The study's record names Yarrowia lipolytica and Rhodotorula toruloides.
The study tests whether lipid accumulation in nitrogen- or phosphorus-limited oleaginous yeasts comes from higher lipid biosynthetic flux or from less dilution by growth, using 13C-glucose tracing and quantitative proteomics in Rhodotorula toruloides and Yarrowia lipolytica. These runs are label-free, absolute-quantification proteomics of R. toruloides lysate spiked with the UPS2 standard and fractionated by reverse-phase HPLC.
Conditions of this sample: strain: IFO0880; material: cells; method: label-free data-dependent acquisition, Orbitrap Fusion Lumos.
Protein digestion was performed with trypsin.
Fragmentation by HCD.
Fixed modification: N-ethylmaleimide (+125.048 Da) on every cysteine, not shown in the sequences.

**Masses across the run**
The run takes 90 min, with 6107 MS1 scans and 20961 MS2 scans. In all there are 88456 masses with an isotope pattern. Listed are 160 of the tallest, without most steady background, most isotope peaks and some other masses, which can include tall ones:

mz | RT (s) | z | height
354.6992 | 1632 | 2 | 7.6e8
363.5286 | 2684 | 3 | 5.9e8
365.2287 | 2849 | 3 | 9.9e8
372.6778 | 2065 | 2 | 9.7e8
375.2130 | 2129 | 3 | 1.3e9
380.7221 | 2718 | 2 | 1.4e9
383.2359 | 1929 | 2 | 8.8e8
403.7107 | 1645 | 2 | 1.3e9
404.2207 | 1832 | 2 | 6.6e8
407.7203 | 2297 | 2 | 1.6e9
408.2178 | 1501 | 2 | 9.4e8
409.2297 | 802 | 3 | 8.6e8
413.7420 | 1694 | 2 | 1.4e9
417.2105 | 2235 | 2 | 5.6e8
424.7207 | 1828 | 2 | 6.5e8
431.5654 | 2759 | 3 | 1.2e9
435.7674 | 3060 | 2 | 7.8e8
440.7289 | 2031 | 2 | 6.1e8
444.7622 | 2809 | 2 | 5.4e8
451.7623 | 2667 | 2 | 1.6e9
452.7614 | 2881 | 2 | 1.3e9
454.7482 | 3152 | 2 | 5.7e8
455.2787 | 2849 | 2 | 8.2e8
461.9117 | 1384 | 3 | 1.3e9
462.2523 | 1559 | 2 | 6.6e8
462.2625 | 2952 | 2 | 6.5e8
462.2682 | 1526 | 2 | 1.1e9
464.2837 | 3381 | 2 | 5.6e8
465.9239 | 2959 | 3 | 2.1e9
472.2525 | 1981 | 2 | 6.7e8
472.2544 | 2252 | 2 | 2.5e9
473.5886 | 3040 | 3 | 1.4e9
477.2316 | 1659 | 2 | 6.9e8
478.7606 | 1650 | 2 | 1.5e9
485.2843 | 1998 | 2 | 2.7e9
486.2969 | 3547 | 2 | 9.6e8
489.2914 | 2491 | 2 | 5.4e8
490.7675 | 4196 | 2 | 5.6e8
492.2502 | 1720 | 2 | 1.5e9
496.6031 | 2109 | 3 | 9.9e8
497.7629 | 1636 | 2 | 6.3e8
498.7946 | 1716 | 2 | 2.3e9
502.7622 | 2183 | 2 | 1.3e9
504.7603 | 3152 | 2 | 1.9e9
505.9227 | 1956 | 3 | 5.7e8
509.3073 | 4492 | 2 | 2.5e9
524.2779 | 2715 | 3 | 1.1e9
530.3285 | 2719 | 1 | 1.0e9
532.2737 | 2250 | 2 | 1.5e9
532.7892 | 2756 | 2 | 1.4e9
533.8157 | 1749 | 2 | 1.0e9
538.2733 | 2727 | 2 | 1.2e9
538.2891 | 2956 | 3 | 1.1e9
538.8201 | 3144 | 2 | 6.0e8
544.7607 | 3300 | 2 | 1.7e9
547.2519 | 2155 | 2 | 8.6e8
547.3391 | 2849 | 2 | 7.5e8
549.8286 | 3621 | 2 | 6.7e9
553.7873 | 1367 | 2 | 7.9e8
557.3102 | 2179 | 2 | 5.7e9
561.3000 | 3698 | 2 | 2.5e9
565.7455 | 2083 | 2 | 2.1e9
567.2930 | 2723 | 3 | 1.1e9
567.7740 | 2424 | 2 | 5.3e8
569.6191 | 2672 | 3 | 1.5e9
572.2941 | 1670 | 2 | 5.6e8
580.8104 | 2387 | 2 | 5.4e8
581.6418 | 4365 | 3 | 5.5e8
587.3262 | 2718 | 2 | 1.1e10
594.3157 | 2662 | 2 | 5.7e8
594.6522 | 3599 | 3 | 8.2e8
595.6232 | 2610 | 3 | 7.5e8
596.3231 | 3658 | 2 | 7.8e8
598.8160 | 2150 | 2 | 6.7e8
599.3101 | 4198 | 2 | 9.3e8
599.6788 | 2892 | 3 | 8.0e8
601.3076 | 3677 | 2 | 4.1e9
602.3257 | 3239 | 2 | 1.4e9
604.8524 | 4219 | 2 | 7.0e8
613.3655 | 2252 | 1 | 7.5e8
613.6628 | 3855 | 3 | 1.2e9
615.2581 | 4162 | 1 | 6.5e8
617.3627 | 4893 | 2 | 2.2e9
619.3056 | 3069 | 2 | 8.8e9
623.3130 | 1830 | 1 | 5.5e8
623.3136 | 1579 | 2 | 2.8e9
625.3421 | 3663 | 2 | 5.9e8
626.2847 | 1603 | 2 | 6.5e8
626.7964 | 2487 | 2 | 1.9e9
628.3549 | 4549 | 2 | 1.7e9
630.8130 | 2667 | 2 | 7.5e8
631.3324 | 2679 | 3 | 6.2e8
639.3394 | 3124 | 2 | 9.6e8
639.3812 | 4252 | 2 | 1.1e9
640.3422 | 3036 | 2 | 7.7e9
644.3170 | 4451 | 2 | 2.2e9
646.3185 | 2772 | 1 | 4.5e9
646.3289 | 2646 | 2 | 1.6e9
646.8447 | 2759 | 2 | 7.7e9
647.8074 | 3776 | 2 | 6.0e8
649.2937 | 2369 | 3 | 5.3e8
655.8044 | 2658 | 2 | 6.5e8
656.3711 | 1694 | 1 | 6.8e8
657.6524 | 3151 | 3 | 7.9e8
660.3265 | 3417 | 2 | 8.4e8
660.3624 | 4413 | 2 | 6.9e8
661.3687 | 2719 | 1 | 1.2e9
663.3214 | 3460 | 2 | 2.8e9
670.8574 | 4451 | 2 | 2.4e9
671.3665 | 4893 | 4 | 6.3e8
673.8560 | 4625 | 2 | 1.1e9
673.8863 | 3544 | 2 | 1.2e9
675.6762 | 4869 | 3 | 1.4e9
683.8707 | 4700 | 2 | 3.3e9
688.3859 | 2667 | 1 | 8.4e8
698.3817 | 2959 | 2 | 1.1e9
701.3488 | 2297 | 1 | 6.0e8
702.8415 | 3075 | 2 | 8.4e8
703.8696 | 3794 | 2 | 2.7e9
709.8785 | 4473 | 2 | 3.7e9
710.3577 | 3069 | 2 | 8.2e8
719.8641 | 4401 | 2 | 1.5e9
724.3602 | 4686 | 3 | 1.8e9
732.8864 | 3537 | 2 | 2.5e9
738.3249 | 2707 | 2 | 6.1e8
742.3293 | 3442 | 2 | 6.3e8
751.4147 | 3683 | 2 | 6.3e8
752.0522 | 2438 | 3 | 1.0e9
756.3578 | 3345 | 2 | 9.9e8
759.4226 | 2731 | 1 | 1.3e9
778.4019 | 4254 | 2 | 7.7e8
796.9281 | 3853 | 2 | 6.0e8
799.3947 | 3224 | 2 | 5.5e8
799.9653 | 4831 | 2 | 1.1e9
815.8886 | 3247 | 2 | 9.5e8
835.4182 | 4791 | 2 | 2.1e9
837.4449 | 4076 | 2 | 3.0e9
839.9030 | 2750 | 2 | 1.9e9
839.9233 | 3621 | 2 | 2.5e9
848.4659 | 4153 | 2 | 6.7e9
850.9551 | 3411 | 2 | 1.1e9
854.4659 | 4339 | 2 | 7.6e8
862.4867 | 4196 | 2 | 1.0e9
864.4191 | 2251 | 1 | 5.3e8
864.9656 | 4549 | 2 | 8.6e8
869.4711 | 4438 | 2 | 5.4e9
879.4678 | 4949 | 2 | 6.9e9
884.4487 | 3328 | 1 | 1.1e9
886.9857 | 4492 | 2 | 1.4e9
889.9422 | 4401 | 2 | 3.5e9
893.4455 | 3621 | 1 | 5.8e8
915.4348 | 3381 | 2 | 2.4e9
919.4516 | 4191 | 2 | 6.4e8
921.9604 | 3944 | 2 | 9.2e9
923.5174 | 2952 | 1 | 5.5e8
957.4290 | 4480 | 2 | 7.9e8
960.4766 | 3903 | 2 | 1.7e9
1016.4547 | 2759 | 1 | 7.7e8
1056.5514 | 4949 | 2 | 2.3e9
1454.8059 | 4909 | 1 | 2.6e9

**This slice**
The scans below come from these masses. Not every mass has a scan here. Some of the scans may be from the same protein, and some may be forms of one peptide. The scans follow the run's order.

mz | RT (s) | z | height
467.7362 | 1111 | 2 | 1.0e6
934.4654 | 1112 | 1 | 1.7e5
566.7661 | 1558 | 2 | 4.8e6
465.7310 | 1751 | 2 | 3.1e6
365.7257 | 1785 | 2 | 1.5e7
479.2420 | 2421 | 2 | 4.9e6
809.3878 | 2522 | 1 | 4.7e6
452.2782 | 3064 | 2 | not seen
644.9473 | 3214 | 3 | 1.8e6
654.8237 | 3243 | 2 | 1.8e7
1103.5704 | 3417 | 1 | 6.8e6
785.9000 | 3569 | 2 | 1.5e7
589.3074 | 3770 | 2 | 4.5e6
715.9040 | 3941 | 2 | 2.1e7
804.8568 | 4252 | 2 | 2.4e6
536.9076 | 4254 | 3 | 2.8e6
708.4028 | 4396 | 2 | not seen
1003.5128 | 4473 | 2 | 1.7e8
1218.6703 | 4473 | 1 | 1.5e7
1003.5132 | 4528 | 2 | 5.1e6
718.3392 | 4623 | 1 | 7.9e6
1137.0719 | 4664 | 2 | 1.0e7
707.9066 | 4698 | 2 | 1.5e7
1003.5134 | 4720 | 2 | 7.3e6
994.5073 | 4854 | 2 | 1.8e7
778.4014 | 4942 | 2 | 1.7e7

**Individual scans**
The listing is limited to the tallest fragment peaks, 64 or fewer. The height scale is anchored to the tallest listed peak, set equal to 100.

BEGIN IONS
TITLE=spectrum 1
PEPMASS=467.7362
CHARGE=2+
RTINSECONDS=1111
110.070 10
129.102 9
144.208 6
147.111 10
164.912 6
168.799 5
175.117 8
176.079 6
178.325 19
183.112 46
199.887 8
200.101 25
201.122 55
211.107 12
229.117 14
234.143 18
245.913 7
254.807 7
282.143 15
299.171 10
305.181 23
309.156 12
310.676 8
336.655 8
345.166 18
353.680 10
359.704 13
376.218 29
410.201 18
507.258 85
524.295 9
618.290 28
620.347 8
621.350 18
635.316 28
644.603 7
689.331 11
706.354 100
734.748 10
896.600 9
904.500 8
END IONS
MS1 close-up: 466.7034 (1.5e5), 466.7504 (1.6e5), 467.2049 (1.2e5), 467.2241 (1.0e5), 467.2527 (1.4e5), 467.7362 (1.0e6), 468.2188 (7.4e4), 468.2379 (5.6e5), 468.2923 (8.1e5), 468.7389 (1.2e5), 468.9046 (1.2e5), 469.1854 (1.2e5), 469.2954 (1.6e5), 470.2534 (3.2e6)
Rank 1: EVAQMAASK
Confidence: 99%
Source protein: Acyltransferase (AAT19DRAFT_13369, A0A2T0AEC2)
Ions assigned:
  147.111 y1 +K
  234.143 y2 +S
  305.181 y3 +A
  376.218 y4 +A
  507.258 y5 +M
  635.316 y6 +Q
  706.354 y7 +A
  353.680 y7 2+
  229.117 b2 +EV
  129.102 y1-H2O
  618.290 y6-NH3
  309.156 y6-H2O 2+
  689.331 y7-NH3
  345.166 y7-NH3 2+
  211.107 b2-H2O
  282.143 b3-H2O
  410.201 b4-H2O
  201.122 a2
  200.101 internal AQ
  299.171 internal VAQ

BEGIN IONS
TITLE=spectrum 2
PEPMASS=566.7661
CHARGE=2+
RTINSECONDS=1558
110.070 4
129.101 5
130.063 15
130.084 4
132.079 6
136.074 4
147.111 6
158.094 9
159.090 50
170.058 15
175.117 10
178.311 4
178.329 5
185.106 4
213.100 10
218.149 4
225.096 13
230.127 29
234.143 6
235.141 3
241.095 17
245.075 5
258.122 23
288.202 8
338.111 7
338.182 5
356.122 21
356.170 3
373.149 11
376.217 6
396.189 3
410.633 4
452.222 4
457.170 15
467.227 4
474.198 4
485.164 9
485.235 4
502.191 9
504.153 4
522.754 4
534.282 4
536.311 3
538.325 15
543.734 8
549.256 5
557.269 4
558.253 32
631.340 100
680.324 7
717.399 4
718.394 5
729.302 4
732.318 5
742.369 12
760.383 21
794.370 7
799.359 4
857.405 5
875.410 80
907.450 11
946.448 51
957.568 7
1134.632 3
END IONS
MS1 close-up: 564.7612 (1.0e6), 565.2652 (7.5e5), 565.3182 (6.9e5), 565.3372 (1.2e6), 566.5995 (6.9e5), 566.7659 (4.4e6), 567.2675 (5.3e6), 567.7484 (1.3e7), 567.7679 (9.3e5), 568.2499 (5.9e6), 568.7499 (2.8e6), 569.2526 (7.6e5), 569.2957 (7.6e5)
Rank 1: WADEPGTSAAK
Confidence: 99%
Source protein: SPX domain-domain containing protein (FGENESH: predicted gene_10.197, A0A0K3CIK8)
Ions assigned:
  147.111 y1 +K
  218.149 y2 +A
  376.217 y4 +SA
  534.282 y6 +GT
  631.340 y7 +P
  760.383 y8 +E
  875.410 y9 +D
  946.448 y10 +A
  258.122 b2 +WA
  373.149 b3 +D
  502.191 b4 +E
  129.101 y1-H2O
  130.084 y1-NH3
  742.369 y8-H2O
  857.405 y9-H2O
  230.127 a2
  474.198 a4
  558.253 precursor-NH3 2+
  245.075 internal DE
  485.235 internal PGTSAA
  159.090 imm. W

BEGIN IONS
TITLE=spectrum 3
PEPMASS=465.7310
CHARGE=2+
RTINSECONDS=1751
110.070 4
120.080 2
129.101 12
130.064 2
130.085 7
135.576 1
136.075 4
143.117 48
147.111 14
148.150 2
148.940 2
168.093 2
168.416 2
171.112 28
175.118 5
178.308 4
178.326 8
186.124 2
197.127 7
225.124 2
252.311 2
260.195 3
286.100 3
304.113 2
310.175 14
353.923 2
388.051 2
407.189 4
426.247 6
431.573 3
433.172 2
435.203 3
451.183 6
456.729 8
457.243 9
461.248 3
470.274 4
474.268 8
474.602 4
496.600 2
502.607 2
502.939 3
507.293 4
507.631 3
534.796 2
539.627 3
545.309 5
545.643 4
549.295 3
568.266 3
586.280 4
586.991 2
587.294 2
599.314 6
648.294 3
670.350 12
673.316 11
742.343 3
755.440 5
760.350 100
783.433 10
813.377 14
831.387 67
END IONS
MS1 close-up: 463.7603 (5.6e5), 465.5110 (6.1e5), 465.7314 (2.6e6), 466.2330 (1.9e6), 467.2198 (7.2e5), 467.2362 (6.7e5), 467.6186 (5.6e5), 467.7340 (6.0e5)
Rank 1: VASSEFYK
Confidence: 99%
Source protein: phosphopyruvate hydratase (AAT19DRAFT_9037, A0A2T0AIZ8)
Ions assigned:
  147.111 y1 +K
  310.175 y2 +Y
  457.243 y3 +F
  586.280 y4 +E
  673.316 y5 +S
  760.350 y6 +S
  831.387 y7 +A
  171.112 b2 +VA
  129.101 y1-H2O
  130.085 y1-NH3
  568.266 y4-H2O
  742.343 y6-H2O
  813.377 y7-H2O
  407.189 y7-H2O 2+
  143.117 a2
  456.729 precursor-H2O 2+
  286.100 internal SSE-H2O
  304.113 internal SSE
  451.183 internal SSEF
  120.080 imm. F
  136.075 imm. Y

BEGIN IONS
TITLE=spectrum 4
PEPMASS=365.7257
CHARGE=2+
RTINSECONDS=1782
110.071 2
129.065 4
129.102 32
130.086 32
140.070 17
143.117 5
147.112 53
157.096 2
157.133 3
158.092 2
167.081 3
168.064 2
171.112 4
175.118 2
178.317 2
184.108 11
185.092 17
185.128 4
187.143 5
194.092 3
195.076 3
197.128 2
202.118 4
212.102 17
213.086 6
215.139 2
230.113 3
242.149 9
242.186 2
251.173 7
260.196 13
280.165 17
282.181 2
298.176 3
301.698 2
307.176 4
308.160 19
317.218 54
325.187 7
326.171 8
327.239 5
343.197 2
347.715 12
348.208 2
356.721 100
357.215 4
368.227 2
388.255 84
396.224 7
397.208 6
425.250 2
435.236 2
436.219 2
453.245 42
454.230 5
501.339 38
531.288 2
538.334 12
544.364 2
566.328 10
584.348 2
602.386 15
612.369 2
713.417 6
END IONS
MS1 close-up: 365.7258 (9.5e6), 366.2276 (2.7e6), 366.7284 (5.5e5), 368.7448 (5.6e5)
Rank 1: QTLAGLK
Confidence: 99%
Source protein: ATP-dependent RNA helicase (FGENESH: predicted gene_1.321, A0A0K3C7L1)
Ions assigned:
  147.112 y1 +K
  260.196 y2 +L
  317.218 y3 +G
  388.255 y4 +A
  501.339 y5 +L
  251.173 y5 2+
  602.386 y6 +T
  301.698 y6 2+
  230.113 b2 +QT
  343.197 b3 +L
  129.102 y1-H2O
  130.086 y1-NH3
  242.186 y2-H2O
  212.102 b2-H2O
  213.086 b2-NH3
  325.187 b3-H2O
  326.171 b3-NH3
  396.224 b4-H2O
  397.208 b4-NH3
  453.245 b5-H2O
  454.230 b5-NH3
  566.328 b6-H2O
  202.118 a2
  356.721 precursor-H2O 2+
  357.215 precursor-NH3 2+
  129.065 internal AG
  143.117 internal GL-CO
  157.133 internal LA-CO
  171.112 internal GL
  185.128 internal LA
  187.143 internal TL-CO
  197.128 internal TL-H2O
  215.139 internal TL
  242.149 internal LAG

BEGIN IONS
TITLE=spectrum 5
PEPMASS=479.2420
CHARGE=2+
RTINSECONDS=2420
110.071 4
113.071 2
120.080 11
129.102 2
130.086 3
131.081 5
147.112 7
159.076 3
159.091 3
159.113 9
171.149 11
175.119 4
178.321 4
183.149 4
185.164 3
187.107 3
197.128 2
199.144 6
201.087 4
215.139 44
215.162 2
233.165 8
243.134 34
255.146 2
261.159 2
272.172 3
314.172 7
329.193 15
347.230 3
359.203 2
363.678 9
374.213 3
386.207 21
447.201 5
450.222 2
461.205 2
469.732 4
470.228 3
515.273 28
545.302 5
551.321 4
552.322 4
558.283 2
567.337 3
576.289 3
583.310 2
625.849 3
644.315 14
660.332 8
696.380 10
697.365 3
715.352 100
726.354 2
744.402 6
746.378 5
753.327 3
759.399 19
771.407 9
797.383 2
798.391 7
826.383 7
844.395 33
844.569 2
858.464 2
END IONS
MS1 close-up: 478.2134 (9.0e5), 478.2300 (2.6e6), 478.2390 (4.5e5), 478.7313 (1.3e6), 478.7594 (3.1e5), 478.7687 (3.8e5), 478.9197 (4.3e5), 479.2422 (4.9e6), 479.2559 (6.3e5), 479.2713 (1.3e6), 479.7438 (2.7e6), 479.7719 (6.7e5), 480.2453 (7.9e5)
Rank 1: LEAEWGPR
Confidence: 99%
Source protein: Uncharacterized protein (FGENESH: predicted gene_1.381, A0A0K3C7R3)
Ions assigned:
  175.119 y1 +R
  272.172 y2 +P
  329.193 y3 +G
  515.273 y4 +W
  644.315 y5 +E
  715.352 y6 +A
  844.395 y7 +E
  243.134 b2 +LE
  314.172 b3 +A
  255.146 y2-NH3
  826.383 y7-H2O
  215.139 a2
  201.087 internal EA
  159.091 imm. W

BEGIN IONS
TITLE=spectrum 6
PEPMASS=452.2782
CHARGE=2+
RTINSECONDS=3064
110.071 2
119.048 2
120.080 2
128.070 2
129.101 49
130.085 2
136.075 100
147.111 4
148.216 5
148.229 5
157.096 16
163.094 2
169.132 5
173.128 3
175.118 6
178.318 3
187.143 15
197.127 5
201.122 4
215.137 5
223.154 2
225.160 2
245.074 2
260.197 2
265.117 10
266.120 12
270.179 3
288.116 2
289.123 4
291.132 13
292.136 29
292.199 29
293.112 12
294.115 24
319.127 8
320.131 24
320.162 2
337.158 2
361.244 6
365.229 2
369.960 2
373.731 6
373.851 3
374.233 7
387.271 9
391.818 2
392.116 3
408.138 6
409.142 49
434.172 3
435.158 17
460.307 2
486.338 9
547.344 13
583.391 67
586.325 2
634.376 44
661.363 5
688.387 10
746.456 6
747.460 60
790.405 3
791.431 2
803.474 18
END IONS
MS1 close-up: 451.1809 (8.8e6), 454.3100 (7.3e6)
Rank 1: GVLSSVTLK
Confidence: 99%
Source protein: MMS19 nucleotide excision repair protein (AAT19DRAFT_9182, A0A2T0AJE4)
Ions assigned:
  147.111 y1 +K
  260.197 y2 +L
  361.244 y3 +T
  460.307 y4 +V
  547.344 y5 +S
  634.376 y6 +S
  747.460 y7 +L
  374.233 y7 2+
  157.096 b2 +GV
  270.179 b3 +L
  130.085 y1-NH3
  365.229 y7-H2O 2+
  129.101 a2

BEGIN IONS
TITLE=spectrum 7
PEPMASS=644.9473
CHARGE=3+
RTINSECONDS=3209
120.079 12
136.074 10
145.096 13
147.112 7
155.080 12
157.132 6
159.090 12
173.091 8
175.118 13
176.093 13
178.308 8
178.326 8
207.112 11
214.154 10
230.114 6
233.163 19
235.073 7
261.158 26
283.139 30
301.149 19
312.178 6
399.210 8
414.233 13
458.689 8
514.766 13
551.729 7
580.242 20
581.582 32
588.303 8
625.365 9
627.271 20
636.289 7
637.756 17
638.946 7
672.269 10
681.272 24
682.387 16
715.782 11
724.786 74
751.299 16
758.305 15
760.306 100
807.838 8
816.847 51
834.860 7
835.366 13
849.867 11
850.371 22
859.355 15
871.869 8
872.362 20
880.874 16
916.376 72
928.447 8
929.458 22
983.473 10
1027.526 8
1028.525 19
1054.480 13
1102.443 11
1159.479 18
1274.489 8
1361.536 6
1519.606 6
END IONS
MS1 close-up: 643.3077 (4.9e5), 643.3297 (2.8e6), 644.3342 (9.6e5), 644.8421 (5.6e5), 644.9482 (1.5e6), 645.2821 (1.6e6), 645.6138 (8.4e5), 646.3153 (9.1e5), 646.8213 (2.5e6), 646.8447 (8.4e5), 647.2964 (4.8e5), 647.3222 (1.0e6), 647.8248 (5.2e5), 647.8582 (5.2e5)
Rank 1: ATQLASSDGWGTMCSHR
Confidence: 99%
Source protein: phosphopyruvate hydratase (AAT19DRAFT_9037, A0A2T0AIZ8)
Ions assigned:
  175.118 y1 +R
  312.178 y2 +H
  399.210 y3 +S
  627.271 y4 +C
  758.305 y5 +M
  859.355 y6 +T
  916.376 y7 +G
  458.689 y7 2+
  1102.443 y8 +W
  551.729 y8 2+
  1159.479 y9 +G
  580.242 y9 2+
  1274.489 y10 +D
  637.756 y10 2+
  1361.536 y11 +S
  681.272 y11 2+
  724.786 y12 2+ +S
  1519.606 y13 +A
  760.306 y13 2+
  816.847 y14 2+ +L
  880.874 y15 2+ +Q
  173.091 b2 +AT
  301.149 b3 +Q
  414.233 b4 +L
  672.269 y11-H2O 2+
  715.782 y12-H2O 2+
  751.299 y13-H2O 2+
  807.838 y14-H2O 2+
  871.869 y15-H2O 2+
  872.362 y15-NH3 2+
  155.080 b2-H2O
  283.139 b3-H2O
  145.096 a2
  638.946 precursor-H2O 3+
  230.114 internal TQ
  159.090 imm. W

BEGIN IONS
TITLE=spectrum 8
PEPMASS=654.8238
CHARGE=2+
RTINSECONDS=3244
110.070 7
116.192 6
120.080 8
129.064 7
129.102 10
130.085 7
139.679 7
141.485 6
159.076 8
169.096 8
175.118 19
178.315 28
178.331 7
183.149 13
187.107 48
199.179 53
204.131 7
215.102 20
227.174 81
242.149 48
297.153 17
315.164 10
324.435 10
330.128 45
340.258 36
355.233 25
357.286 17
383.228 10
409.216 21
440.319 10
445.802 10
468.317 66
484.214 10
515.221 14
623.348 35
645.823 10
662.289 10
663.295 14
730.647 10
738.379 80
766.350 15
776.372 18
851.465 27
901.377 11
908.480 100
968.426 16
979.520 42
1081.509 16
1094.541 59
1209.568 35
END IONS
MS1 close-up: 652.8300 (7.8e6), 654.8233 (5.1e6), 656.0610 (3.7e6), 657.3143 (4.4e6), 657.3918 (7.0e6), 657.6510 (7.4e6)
Rank 1: VDDAGLDTLAYR
Confidence: 99%
Source protein: Proteophosphoglycan ppg4 (FGENESH: predicted gene_14.247, A0A0K3CUC3)
Ions assigned:
  175.118 y1 +R
  409.216 y3 +AY
  623.348 y5 +TL
  738.379 y6 +D
  851.465 y7 +L
  908.480 y8 +G
  979.520 y9 +A
  1094.541 y10 +D
  1209.568 y11 +D
  215.102 b2 +VD
  330.128 b3 +D
  187.107 a2
  645.823 precursor-H2O 2+
  129.064 internal AG
  242.149 internal AGL

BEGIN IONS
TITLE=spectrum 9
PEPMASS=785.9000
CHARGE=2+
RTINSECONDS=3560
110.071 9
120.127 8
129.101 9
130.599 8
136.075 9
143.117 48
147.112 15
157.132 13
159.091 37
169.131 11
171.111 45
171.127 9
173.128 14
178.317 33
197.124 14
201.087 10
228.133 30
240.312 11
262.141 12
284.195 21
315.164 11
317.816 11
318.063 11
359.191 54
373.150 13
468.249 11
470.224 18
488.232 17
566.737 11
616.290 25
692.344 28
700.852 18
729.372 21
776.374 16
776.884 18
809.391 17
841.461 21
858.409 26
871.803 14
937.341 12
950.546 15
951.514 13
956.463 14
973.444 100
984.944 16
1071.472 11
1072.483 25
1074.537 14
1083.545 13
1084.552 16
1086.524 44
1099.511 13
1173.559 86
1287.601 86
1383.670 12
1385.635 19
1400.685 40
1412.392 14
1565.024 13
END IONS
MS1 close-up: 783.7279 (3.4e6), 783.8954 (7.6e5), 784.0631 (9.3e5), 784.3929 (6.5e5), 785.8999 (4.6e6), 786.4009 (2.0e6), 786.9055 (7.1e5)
Rank 1: AVLNSLDELQEPDK
Confidence: 99%
Source protein: MMS19 nucleotide excision repair protein (AAT19DRAFT_9182, A0A2T0AJE4)
Ions assigned:
  147.112 y1 +K
  262.141 y2 +D
  359.191 y3 +P
  488.232 y4 +E
  616.290 y5 +Q
  729.372 y6 +L
  858.409 y7 +E
  973.444 y8 +D
  1086.524 y9 +L
  1173.559 y10 +S
  1287.601 y11 +N
  1400.685 y12 +L
  700.852 y12 2+
  171.111 b2 +AV
  284.195 b3 +L
  129.101 y1-H2O
  470.224 y4-H2O
  1383.670 y12-NH3
  468.249 b5-NH3
  143.117 a2
  776.884 precursor-H2O 2+
  228.133 internal LN
  315.164 internal LNS

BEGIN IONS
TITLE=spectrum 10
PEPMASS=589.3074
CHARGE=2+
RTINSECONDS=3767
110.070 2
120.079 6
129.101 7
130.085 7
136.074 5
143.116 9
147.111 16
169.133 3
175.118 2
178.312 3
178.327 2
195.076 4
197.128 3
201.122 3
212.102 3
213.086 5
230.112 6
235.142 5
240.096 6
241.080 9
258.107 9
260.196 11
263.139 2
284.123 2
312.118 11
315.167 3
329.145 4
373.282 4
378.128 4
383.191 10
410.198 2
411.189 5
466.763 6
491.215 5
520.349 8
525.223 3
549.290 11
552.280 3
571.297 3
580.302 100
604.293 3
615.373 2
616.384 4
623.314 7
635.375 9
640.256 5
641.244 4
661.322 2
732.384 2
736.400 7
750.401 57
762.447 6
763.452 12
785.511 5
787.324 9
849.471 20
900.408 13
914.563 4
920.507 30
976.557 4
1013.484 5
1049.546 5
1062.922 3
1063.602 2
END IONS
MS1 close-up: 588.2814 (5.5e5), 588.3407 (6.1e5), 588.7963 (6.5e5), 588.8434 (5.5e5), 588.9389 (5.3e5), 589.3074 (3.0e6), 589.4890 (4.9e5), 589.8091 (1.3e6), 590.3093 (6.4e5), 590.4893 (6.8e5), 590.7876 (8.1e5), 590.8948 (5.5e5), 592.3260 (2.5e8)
Rank 1: QEAVDDFLIK
Confidence: 99%
Source protein: phosphopyruvate hydratase (AAT19DRAFT_9037, A0A2T0AIZ8)
Ions assigned:
  147.111 y1 +K
  260.196 y2 +I
  373.282 y3 +L
  520.349 y4 +F
  635.375 y5 +D
  750.401 y6 +D
  849.471 y7 +V
  920.507 y8 +A
  1049.546 y9 +E
  258.107 b2 +QE
  329.145 b3 +A
  129.101 y1-H2O
  130.085 y1-NH3
  732.384 y6-H2O
  240.096 b2-H2O
  241.080 b2-NH3
  312.118 b3-NH3
  410.198 b4-H2O
  411.189 b4-NH3
  640.256 b6-H2O
  641.244 b6-NH3
  787.324 b7-H2O
  900.408 b8-H2O
  1013.484 b9-H2O
  230.112 a2
  580.302 precursor-H2O 2+
  378.128 internal DDF
  491.215 internal DDFL
  120.079 imm. F

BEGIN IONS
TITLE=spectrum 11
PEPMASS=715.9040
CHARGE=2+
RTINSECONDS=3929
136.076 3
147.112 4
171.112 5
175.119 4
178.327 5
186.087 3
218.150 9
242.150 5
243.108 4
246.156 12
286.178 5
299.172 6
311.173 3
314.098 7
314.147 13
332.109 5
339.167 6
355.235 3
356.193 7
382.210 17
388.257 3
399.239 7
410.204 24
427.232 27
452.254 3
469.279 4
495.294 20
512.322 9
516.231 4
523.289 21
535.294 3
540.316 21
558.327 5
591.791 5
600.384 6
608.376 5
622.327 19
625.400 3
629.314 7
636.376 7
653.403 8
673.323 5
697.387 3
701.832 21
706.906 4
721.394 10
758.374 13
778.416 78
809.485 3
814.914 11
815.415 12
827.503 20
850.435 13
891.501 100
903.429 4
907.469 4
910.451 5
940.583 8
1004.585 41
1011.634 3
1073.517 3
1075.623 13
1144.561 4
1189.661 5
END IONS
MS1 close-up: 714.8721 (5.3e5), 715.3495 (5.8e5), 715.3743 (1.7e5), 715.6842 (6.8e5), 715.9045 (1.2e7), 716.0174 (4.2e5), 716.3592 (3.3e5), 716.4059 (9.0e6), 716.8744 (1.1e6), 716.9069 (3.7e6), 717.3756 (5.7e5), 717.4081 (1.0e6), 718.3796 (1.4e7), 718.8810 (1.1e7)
Rank 1: LGANAILGVSM[Oxidation]AVAK
Confidence: 99%
Source protein: phosphopyruvate hydratase (AAT19DRAFT_9037, A0A2T0AIZ8)
Ions assigned:
  147.112 y1 +K
  218.150 y2 +A
  388.257 y4 +AV
  535.294 y5 +M[Oxidation]
  622.327 y6 +S
  721.394 y7 +V
  778.416 y8 +G
  891.501 y9 +L
  1004.585 y10 +I
  1075.623 y11 +A
  1189.661 y12 +N
  171.112 b2 +LG
  242.150 b3 +A
  356.193 b4 +N
  427.232 b5 +A
  540.316 b6 +I
  653.403 b7 +L
  809.485 b9 +GV
  558.327 y6-CH4SO
  827.503 y9-CH4SO
  940.583 y10-CH4SO
  339.167 b4-NH3
  410.204 b5-NH3
  523.289 b6-NH3
  636.376 b7-NH3
  399.239 a5
  512.322 a6
  706.906 precursor-H2O 2+
  186.087 internal AN
  243.108 internal GAN
  299.172 internal NAI
  314.147 internal GANA
  355.235 internal AILG

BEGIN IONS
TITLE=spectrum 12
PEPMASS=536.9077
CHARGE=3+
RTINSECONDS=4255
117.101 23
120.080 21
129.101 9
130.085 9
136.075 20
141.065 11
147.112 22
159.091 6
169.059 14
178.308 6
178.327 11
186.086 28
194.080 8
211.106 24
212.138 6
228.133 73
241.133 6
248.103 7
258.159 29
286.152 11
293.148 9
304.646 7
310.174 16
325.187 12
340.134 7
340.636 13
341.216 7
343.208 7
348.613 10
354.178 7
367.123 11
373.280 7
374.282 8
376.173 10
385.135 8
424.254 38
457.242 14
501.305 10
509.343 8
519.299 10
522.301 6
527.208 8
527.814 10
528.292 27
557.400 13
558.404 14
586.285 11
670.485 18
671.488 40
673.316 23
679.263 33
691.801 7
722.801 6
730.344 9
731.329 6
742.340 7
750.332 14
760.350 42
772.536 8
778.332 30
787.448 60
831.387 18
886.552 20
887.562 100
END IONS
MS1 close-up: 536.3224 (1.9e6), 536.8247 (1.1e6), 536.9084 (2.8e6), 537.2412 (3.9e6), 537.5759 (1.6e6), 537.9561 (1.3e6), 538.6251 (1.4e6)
Against scan 3, the neutral mass is about 678.25 Da heavier. Shared peaks include scan 3's y1, y2, y3, y4, y5, y6 and y7.
Rank 1: VQIGLDVASSEFYK, carrying an iron(III) ion in place of three protons (+52.911 Da) at an undetermined site
Confidence: 90%
Source protein: phosphopyruvate hydratase (AAT19DRAFT_9037, A0A2T0AIZ8)
Ions assigned:
  147.112 y1 +K
  310.174 y2 +Y
  457.242 y3 +F
  586.285 y4 +E
  673.316 y5 +S
  760.350 y6 +S
  831.387 y7 +A
  228.133 b2 +VQ
  341.216 b3 +I
  679.263 b6 +GLD[Cation:Fe]
  778.332 b7 +V
  129.101 y1-H2O
  130.085 y1-NH3
  293.148 y2-NH3
  742.340 y6-H2O
  211.106 b2-NH3
  750.332 a7
  527.208 internal SEFY
  120.080 imm. F
  136.075 imm. Y

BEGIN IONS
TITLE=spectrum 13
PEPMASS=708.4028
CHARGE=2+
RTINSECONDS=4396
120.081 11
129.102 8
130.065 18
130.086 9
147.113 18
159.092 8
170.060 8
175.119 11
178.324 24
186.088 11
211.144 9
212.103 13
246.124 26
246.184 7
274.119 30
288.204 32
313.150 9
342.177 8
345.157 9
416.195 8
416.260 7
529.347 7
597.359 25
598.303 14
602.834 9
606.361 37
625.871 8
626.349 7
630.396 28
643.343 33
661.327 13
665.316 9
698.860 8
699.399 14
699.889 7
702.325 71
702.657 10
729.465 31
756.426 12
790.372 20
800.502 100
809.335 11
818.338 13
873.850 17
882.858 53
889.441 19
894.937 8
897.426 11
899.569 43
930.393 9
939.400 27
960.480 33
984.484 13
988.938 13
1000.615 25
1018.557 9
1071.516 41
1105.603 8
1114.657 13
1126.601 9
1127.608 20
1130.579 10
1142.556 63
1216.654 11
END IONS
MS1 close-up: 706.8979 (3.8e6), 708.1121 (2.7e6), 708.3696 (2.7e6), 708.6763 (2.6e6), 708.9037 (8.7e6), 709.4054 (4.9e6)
Rank 1: FGPNTVAVTLLQR
Confidence: 99%
Source protein: Proteophosphoglycan ppg4 (AAT19DRAFT_13393, A0A2T0AEC9)
Ions assigned:
  175.119 y1 +R
  416.260 y3 +LQ
  529.347 y4 +L
  630.396 y5 +T
  729.465 y6 +V
  800.502 y7 +A
  899.569 y8 +V
  1000.615 y9 +T
  1114.657 y10 +N
  606.361 y11 2+ +P
  416.195 b4
  597.359 y11-H2O 2+
  625.871 y12-H2O 2+
  598.303 b6-H2O
  699.399 precursor-H2O 2+
  699.889 precursor-NH3 2+
  313.150 internal PNT
  120.081 imm. F

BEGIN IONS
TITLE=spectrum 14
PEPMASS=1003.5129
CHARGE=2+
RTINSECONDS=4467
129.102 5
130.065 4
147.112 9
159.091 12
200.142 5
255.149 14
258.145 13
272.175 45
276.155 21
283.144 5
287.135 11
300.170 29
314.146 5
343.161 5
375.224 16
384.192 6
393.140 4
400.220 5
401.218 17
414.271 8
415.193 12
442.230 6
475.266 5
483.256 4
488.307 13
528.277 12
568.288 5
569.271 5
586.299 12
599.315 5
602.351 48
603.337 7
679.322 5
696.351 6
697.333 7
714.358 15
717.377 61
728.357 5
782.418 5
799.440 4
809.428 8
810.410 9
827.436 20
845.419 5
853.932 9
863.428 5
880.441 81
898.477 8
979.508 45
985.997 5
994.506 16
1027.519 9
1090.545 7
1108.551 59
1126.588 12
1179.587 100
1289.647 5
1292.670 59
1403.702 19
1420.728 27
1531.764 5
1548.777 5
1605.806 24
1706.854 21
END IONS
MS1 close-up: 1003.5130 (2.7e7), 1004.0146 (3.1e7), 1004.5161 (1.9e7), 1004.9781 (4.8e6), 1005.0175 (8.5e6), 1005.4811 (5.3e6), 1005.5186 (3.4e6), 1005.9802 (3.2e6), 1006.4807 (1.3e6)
Rank 1: WLTGQQLAEVYN[Deamidated]NLVEK
Confidence: 90%
Other possibilities: WLTGQQLAEVYNN[Deamidated]LVEK (5%)
Localization is not certain.
Source protein: phosphopyruvate hydratase (AAT19DRAFT_9037, A0A2T0AIZ8)
Ions assigned (best match):
  147.112 y1 +K
  276.155 y2 +E
  375.224 y3 +V
  488.307 y4 +L
  602.351 y5 +N
  717.377 y6 +N[Deamidated]
  880.441 y7 +Y
  979.508 y8 +V
  1108.551 y9 +E
  1179.587 y10 +A
  1292.670 y11 +L
  1420.728 y12 +Q
  1548.777 y13 +Q
  1605.806 y14 +G
  1706.854 y15 +T
  853.932 y15 2+
  300.170 b2 +WL
  401.218 b3 +T
  586.299 b5 +GQ
  714.358 b6 +Q
  827.436 b7 +L
  898.477 b8 +A
  1027.519 b9 +E
  1126.588 b10 +V
  1289.647 b11 +Y
  129.102 y1-H2O
  258.145 y2-H2O
  1090.545 y9-H2O
  1403.702 y12-NH3
  1531.764 y13-NH3
  845.419 y15-NH3 2+
  568.288 b5-H2O
  569.271 b5-NH3
  696.351 b6-H2O
  697.333 b6-NH3
  809.428 b7-H2O
  810.410 b7-NH3
  272.175 a2
  799.440 a7
  994.506 precursor-H2O 2+
  287.135 internal TGQ
  314.146 internal GQQ
  343.161 internal N[Deamidated]NL
  393.140 internal YN[Deamidated]N
  400.220 internal LTGQ
  415.193 internal TGQQ
  442.230 internal QLAE
  159.091 imm. W

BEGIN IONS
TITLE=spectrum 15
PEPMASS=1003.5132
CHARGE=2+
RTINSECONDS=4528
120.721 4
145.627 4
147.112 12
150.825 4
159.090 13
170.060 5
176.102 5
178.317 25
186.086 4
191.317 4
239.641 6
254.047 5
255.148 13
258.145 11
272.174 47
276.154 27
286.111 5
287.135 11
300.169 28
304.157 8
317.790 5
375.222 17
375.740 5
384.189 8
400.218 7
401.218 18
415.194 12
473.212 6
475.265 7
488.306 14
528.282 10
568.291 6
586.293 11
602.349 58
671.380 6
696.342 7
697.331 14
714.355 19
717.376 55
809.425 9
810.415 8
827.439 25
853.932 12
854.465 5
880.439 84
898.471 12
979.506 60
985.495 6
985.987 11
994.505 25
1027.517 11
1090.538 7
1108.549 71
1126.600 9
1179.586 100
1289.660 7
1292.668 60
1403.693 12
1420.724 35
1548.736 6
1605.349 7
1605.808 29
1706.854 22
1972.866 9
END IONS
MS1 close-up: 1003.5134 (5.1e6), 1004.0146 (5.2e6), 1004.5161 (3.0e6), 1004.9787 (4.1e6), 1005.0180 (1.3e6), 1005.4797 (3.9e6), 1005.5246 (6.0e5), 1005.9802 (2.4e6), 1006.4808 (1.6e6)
Same precursor as scan 14. The peaks in common include that scan's y8, y9, y10, y11, y12, y14, y15 and y15 2+.
Rank 1: WLTGQQLAEVYN[Deamidated]NLVEK
Confidence: 98%
Source protein: phosphopyruvate hydratase (AAT19DRAFT_9037, A0A2T0AIZ8)
Ions assigned:
  147.112 y1 +K
  276.154 y2 +E
  375.222 y3 +V
  488.306 y4 +L
  602.349 y5 +N
  717.376 y6 +N[Deamidated]
  880.439 y7 +Y
  979.506 y8 +V
  1108.549 y9 +E
  1179.586 y10 +A
  1292.668 y11 +L
  1420.724 y12 +Q
  1605.808 y14 +GQ
  1706.854 y15 +T
  853.932 y15 2+
  300.169 b2 +WL
  401.218 b3 +T
  586.293 b5 +GQ
  714.355 b6 +Q
  827.439 b7 +L
  898.471 b8 +A
  1027.517 b9 +E
  1289.660 b11 +VY
  258.145 y2-H2O
  1090.538 y9-H2O
  1403.693 y12-NH3
  568.291 b5-H2O
  696.342 b6-H2O
  697.331 b6-NH3
  809.425 b7-H2O
  810.415 b7-NH3
  272.174 a2
  994.505 precursor-H2O 2+
  186.086 internal GQ
  287.135 internal TGQ
  400.218 internal LTGQ
  415.194 internal TGQQ
  159.090 imm. W

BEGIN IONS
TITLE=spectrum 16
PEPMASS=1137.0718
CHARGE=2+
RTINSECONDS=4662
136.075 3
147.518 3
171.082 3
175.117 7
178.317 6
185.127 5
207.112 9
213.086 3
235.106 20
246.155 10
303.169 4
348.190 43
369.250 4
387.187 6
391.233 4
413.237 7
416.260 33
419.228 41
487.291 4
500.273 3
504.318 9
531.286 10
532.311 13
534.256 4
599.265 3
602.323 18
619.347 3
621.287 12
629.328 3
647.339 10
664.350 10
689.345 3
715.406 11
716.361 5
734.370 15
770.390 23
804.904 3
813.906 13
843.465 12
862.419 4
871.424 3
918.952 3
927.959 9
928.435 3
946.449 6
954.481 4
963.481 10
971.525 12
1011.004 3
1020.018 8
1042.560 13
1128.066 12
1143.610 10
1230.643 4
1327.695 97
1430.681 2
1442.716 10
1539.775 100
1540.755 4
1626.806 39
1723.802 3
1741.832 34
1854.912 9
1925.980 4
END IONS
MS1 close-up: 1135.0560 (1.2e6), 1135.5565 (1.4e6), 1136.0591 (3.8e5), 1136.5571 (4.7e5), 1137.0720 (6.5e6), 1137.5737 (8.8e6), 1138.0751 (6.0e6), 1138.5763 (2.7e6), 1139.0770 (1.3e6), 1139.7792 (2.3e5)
Rank 1: AYLALDSPDPSTAQQLADGLAR
Confidence: 99%
Source protein: MMS19 nucleotide excision repair protein (AAT19DRAFT_9182, A0A2T0AJE4)
Ions assigned:
  175.117 y1 +R
  246.155 y2 +A
  416.260 y4 +GL
  531.286 y5 +D
  602.323 y6 +A
  715.406 y7 +L
  843.465 y8 +Q
  971.525 y9 +Q
  1042.560 y10 +A
  1143.610 y11 +T
  1230.643 y12 +S
  1327.695 y13 +P
  664.350 y13 2+
  1442.716 y14 +D
  1539.775 y15 +P
  770.390 y15 2+
  1626.806 y16 +S
  813.906 y16 2+
  1741.832 y17 +D
  871.424 y17 2+
  1854.912 y18 +L
  927.959 y18 2+
  963.481 y19 2+ +A
  1020.018 y20 2+ +L
  235.106 b2 +AY
  348.190 b3 +L
  419.228 b4 +A
  532.311 b5 +L
  647.339 b6 +D
  734.370 b7 +S
  946.449 b9 +PD
  1430.681 b14
  804.904 y16-H2O 2+
  862.419 y17-H2O 2+
  918.952 y18-H2O 2+
  629.328 b6-H2O
  716.361 b7-H2O
  928.435 b9-H2O
  207.112 a2
  391.233 a4
  504.318 a5
  619.347 a6
  1128.066 precursor-H2O 2+
  185.127 internal LA
  213.086 internal PD
  387.187 internal ALDS
  413.237 internal LALD
  136.075 imm. Y

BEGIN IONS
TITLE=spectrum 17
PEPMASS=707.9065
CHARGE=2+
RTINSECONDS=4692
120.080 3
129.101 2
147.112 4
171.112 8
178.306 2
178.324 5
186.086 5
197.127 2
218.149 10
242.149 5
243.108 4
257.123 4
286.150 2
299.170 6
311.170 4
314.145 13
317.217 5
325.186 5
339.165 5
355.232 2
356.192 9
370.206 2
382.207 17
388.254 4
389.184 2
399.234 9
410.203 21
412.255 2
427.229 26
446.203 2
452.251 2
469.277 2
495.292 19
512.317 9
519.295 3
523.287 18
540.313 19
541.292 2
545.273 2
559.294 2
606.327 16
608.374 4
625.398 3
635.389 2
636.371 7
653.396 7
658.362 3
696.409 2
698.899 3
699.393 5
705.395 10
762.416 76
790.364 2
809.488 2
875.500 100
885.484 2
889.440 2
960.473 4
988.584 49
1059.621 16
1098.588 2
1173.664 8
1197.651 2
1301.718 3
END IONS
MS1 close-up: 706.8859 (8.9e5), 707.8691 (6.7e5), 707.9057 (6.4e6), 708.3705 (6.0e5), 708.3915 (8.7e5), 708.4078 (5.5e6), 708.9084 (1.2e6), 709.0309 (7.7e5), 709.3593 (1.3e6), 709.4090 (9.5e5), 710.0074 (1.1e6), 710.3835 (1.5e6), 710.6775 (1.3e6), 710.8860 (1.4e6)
Relative to scan 11, this peptide measures about 15.99 Da lighter. The peaks in common include that scan's b4, b5, b6, b7, b9, y1, y2 and y4. Moved by the same mass: scan 11's y5 to 519.295, y6 to 606.327, y7 to 705.395, y8 to 762.416, y9 to 875.500.
Rank 1: LGANAILGVSMAVAK
Confidence: 99%
Source protein: phosphopyruvate hydratase (AAT19DRAFT_9037, A0A2T0AIZ8)
Ions assigned:
  147.112 y1 +K
  218.149 y2 +A
  317.217 y3 +V
  388.254 y4 +A
  519.295 y5 +M
  606.327 y6 +S
  705.395 y7 +V
  762.416 y8 +G
  875.500 y9 +L
  988.584 y10 +I
  1059.621 y11 +A
  1173.664 y12 +N
  1301.718 y14 +GA
  171.112 b2 +LG
  242.149 b3 +A
  356.192 b4 +N
  427.229 b5 +A
  540.313 b6 +I
  653.396 b7 +L
  809.488 b9 +GV
  1098.588 b12 +SMA
  129.101 y1-H2O
  339.165 b4-NH3
  410.203 b5-NH3
  523.287 b6-NH3
  635.389 b7-H2O
  636.371 b7-NH3
  399.234 a5
  512.317 a6
  625.398 a7
  698.899 precursor-H2O 2+
  699.393 precursor-NH3 2+
  186.086 internal AN
  243.108 internal GAN
  257.123 internal ANA
  299.170 internal NAI
  314.145 internal GANA
  355.232 internal AILG
  370.206 internal ANAI
  389.184 internal VSMA
  412.255 internal NAIL

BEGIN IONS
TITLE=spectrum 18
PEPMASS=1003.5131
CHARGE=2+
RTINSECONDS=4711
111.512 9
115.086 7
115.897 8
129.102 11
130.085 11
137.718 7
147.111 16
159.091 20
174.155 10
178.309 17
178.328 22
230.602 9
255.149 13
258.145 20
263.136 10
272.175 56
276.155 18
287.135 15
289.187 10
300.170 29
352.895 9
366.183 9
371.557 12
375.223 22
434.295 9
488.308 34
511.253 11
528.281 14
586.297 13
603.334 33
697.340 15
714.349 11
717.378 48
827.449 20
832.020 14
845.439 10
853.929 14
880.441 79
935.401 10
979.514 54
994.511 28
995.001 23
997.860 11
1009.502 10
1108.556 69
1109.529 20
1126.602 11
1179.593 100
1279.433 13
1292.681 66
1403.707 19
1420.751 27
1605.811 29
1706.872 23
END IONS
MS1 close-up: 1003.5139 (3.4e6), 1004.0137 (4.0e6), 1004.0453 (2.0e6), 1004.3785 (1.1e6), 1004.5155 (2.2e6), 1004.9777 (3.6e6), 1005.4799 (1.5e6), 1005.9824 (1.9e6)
Same precursor as scan 15, but 3 min later. A modification may sit on another residue here, which would move the fragments between the two sites. Shared peaks include scan 15's y8, y9, y10, y11, y12, y14, y15 and y15 2+.
Rank 1: WLTGQQLAEVYNN[Deamidated]LVEK
Confidence: 85%
Other possibilities: WLTGQQLAEVYN[Deamidated]NLVEK (15%)
Localization is not certain.
Source protein: phosphopyruvate hydratase (AAT19DRAFT_9037, A0A2T0AIZ8)
Ions assigned (best match):
  147.111 y1 +K
  276.155 y2 +E
  375.223 y3 +V
  488.308 y4 +L
  603.334 y5 +N[Deamidated]
  717.378 y6 +N
  880.441 y7 +Y
  979.514 y8 +V
  1108.556 y9 +E
  1179.593 y10 +A
  1292.681 y11 +L
  1420.751 y12 +Q
  1605.811 y14 +GQ
  1706.872 y15 +T
  853.929 y15 2+
  300.170 b2 +WL
  586.297 b5 +TGQ
  714.349 b6 +Q
  827.449 b7 +L
  1126.602 b10 +AEV
  1403.707 b12 +YN
  129.102 y1-H2O
  130.085 y1-NH3
  258.145 y2-H2O
  697.340 b6-NH3
  1009.502 b9-H2O
  272.175 a2
  994.511 precursor-H2O 2+
  995.001 precursor-NH3 2+
  287.135 internal TGQ
  159.091 imm. W

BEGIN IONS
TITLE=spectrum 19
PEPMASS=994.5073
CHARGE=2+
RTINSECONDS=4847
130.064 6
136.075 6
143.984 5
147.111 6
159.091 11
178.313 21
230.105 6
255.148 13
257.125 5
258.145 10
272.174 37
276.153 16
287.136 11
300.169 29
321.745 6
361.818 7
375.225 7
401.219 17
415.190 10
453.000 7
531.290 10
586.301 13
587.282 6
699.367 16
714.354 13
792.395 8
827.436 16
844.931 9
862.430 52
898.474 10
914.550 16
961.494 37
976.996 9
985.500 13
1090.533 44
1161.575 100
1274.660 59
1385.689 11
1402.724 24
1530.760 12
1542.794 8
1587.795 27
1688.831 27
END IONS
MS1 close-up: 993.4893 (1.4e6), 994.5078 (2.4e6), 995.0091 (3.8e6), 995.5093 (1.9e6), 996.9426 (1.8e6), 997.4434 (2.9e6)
Compared with scan 14, this peptide measures about 18.01 Da lighter. Recurring here: that scan's b3, b5, b6, b7, b8, y1, y2 and y3. Moved by the same mass: scan 14's y6 to 699.367, y7 to 862.430, y8 to 961.494, y9 to 1090.533, y10 to 1161.575.
Rank 1: WLTGQQLAEVYN[Ammonia-loss]NLVEK
Confidence: 65%
Other possibilities: WLTGQQLAEVYNN[Ammonia-loss]LVEK (5%)
Localization is not certain.
Source protein: phosphopyruvate hydratase (AAT19DRAFT_9037, A0A2T0AIZ8), if the peptide is right
Ions assigned (best match):
  147.111 y1 +K
  276.153 y2 +E
  375.225 y3 +V
  699.367 y6 +N[Ammonia-loss]NL
  862.430 y7 +Y
  961.494 y8 +V
  1090.533 y9 +E
  1161.575 y10 +A
  1274.660 y11 +L
  1402.724 y12 +Q
  1530.760 y13 +Q
  1587.795 y14 +G
  1688.831 y15 +T
  844.931 y15 2+
  300.169 b2 +WL
  401.219 b3 +T
  586.301 b5 +GQ
  714.354 b6 +Q
  827.436 b7 +L
  898.474 b8 +A
  258.145 y2-H2O
  1385.689 y12-NH3
  272.174 a2
  985.500 precursor-H2O 2+
  257.125 internal QQ
  287.136 internal TGQ
  415.190 internal TGQQ
  136.075 imm. Y
  159.091 imm. W

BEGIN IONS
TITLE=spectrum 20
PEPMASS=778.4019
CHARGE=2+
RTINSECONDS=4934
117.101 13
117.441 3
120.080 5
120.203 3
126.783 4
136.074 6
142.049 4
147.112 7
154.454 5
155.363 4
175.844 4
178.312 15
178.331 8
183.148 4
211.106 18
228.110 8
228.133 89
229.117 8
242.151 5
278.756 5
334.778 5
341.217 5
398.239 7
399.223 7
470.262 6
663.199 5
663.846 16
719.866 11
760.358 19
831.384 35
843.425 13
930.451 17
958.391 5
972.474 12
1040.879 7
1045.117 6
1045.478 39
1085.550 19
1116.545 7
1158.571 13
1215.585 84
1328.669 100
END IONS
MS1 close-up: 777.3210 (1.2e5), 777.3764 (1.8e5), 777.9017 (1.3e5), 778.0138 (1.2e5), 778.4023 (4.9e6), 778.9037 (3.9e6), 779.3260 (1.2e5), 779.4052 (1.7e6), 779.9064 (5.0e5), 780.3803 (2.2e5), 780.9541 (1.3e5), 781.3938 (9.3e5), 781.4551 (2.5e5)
Compared with scan 12, the neutral mass is about 52.91 Da lighter. The peaks in common include scan 12's b2, b3, y1 and y7.
Rank 1: VQIGLDVASSEFYK
Confidence: 99%
Source protein: phosphopyruvate hydratase (AAT19DRAFT_9037, A0A2T0AIZ8)
Ions assigned:
  147.112 y1 +K
  831.384 y7
  930.451 y8 +V
  1045.478 y9 +D
  1158.571 y10 +L
  1215.585 y11 +G
  1328.669 y12 +I
  228.133 b2 +VQ
  341.217 b3 +I
  398.239 b4 +G
  719.866 y13-H2O 2+
  211.106 b2-NH3
  229.117 internal LD
  242.151 internal QI
  399.223 internal IGLD
  120.080 imm. F
  136.074 imm. Y

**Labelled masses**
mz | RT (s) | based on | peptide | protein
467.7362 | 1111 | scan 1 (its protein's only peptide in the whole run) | EVAQMAASK | Acyltransferase (A0A2T0AEC2) (rests on one peptide)
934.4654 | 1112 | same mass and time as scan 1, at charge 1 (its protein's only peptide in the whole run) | EVAQMAASK | Acyltransferase (A0A2T0AEC2) (rests on one peptide)
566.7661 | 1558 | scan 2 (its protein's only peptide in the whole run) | WADEPGTSAAK | SPX domain-domain containing protein (A0A0K3CIK8) (rests on one peptide)
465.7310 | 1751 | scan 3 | VASSEFYK | phosphopyruvate hydratase (A0A2T0AIZ8)
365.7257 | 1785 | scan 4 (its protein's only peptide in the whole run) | QTLAGLK | ATP-dependent RNA helicase (A0A0K3C7L1) (rests on one peptide)
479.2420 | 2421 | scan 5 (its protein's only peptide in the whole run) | LEAEWGPR | Uncharacterized protein (A0A0K3C7R3) (rests on one peptide)
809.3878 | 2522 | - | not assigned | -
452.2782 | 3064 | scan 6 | GVLSSVTLK | MMS19 nucleotide excision repair protein (A0A2T0AJE4)
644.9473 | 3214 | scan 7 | ATQLASSDGWGTMCSHR | phosphopyruvate hydratase (A0A2T0AIZ8)
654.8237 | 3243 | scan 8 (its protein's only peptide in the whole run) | VDDAGLDTLAYR | Proteophosphoglycan ppg4 (A0A0K3CUC3) (rests on one peptide)
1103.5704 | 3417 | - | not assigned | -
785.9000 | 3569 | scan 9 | AVLNSLDELQEPDK | MMS19 nucleotide excision repair protein (A0A2T0AJE4)
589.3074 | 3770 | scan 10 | QEAVDDFLIK | phosphopyruvate hydratase (A0A2T0AIZ8)
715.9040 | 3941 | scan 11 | LGANAILGVSM[Oxidation]AVAK | phosphopyruvate hydratase (A0A2T0AIZ8)
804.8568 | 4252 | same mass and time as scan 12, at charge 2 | VQIGLDVASSEFYK with an iron(III) ion in place of three protons (+52.911 Da); the site is not settled | phosphopyruvate hydratase (A0A2T0AIZ8)
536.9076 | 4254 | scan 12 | VQIGLDVASSEFYK plus an iron(III) ion in place of three protons (+52.911 Da), site not determined | phosphopyruvate hydratase (A0A2T0AIZ8)
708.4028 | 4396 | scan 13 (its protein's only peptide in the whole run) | FGPNTVAVTLLQR | Proteophosphoglycan ppg4 (A0A2T0AEC9) (rests on one peptide)
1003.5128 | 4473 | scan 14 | WLTGQQLAEVYN[Deamidated]NLVEK (site uncertain) | phosphopyruvate hydratase (A0A2T0AIZ8)
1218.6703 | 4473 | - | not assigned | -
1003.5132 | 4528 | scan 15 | WLTGQQLAEVYN[Deamidated]NLVEK | phosphopyruvate hydratase (A0A2T0AIZ8)
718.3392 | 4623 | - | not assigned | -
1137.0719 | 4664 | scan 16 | AYLALDSPDPSTAQQLADGLAR | MMS19 nucleotide excision repair protein (A0A2T0AJE4)
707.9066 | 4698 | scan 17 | LGANAILGVSMAVAK | phosphopyruvate hydratase (A0A2T0AIZ8)
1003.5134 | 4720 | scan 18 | WLTGQQLAEVYNN[Deamidated]LVEK (site uncertain) | phosphopyruvate hydratase (A0A2T0AIZ8)
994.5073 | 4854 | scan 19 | WLTGQQLAEVYN[Ammonia-loss]NLVEK (uncertain) | phosphopyruvate hydratase (A0A2T0AIZ8), if the peptide is right
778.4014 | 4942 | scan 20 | VQIGLDVASSEFYK | phosphopyruvate hydratase (A0A2T0AIZ8)

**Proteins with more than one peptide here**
- Scans 3, 7, 10, 11, 12, 14, 15, 17, 18 and 20: 6 peptides of phosphopyruvate hydratase (AAT19DRAFT_9037, A0A2T0AIZ8). These scans cover residues 114-123, 133-147, 268-281, 299-315 and 385-401 of its 473 residues. Scan 19 may belong here too.
- Scans 6, 9 and 16: 3 peptides of MMS19 nucleotide excision repair protein (AAT19DRAFT_9182, A0A2T0AJE4). These scans cover residues 14-35, 127-135 and 365-378 of its 1082 residues.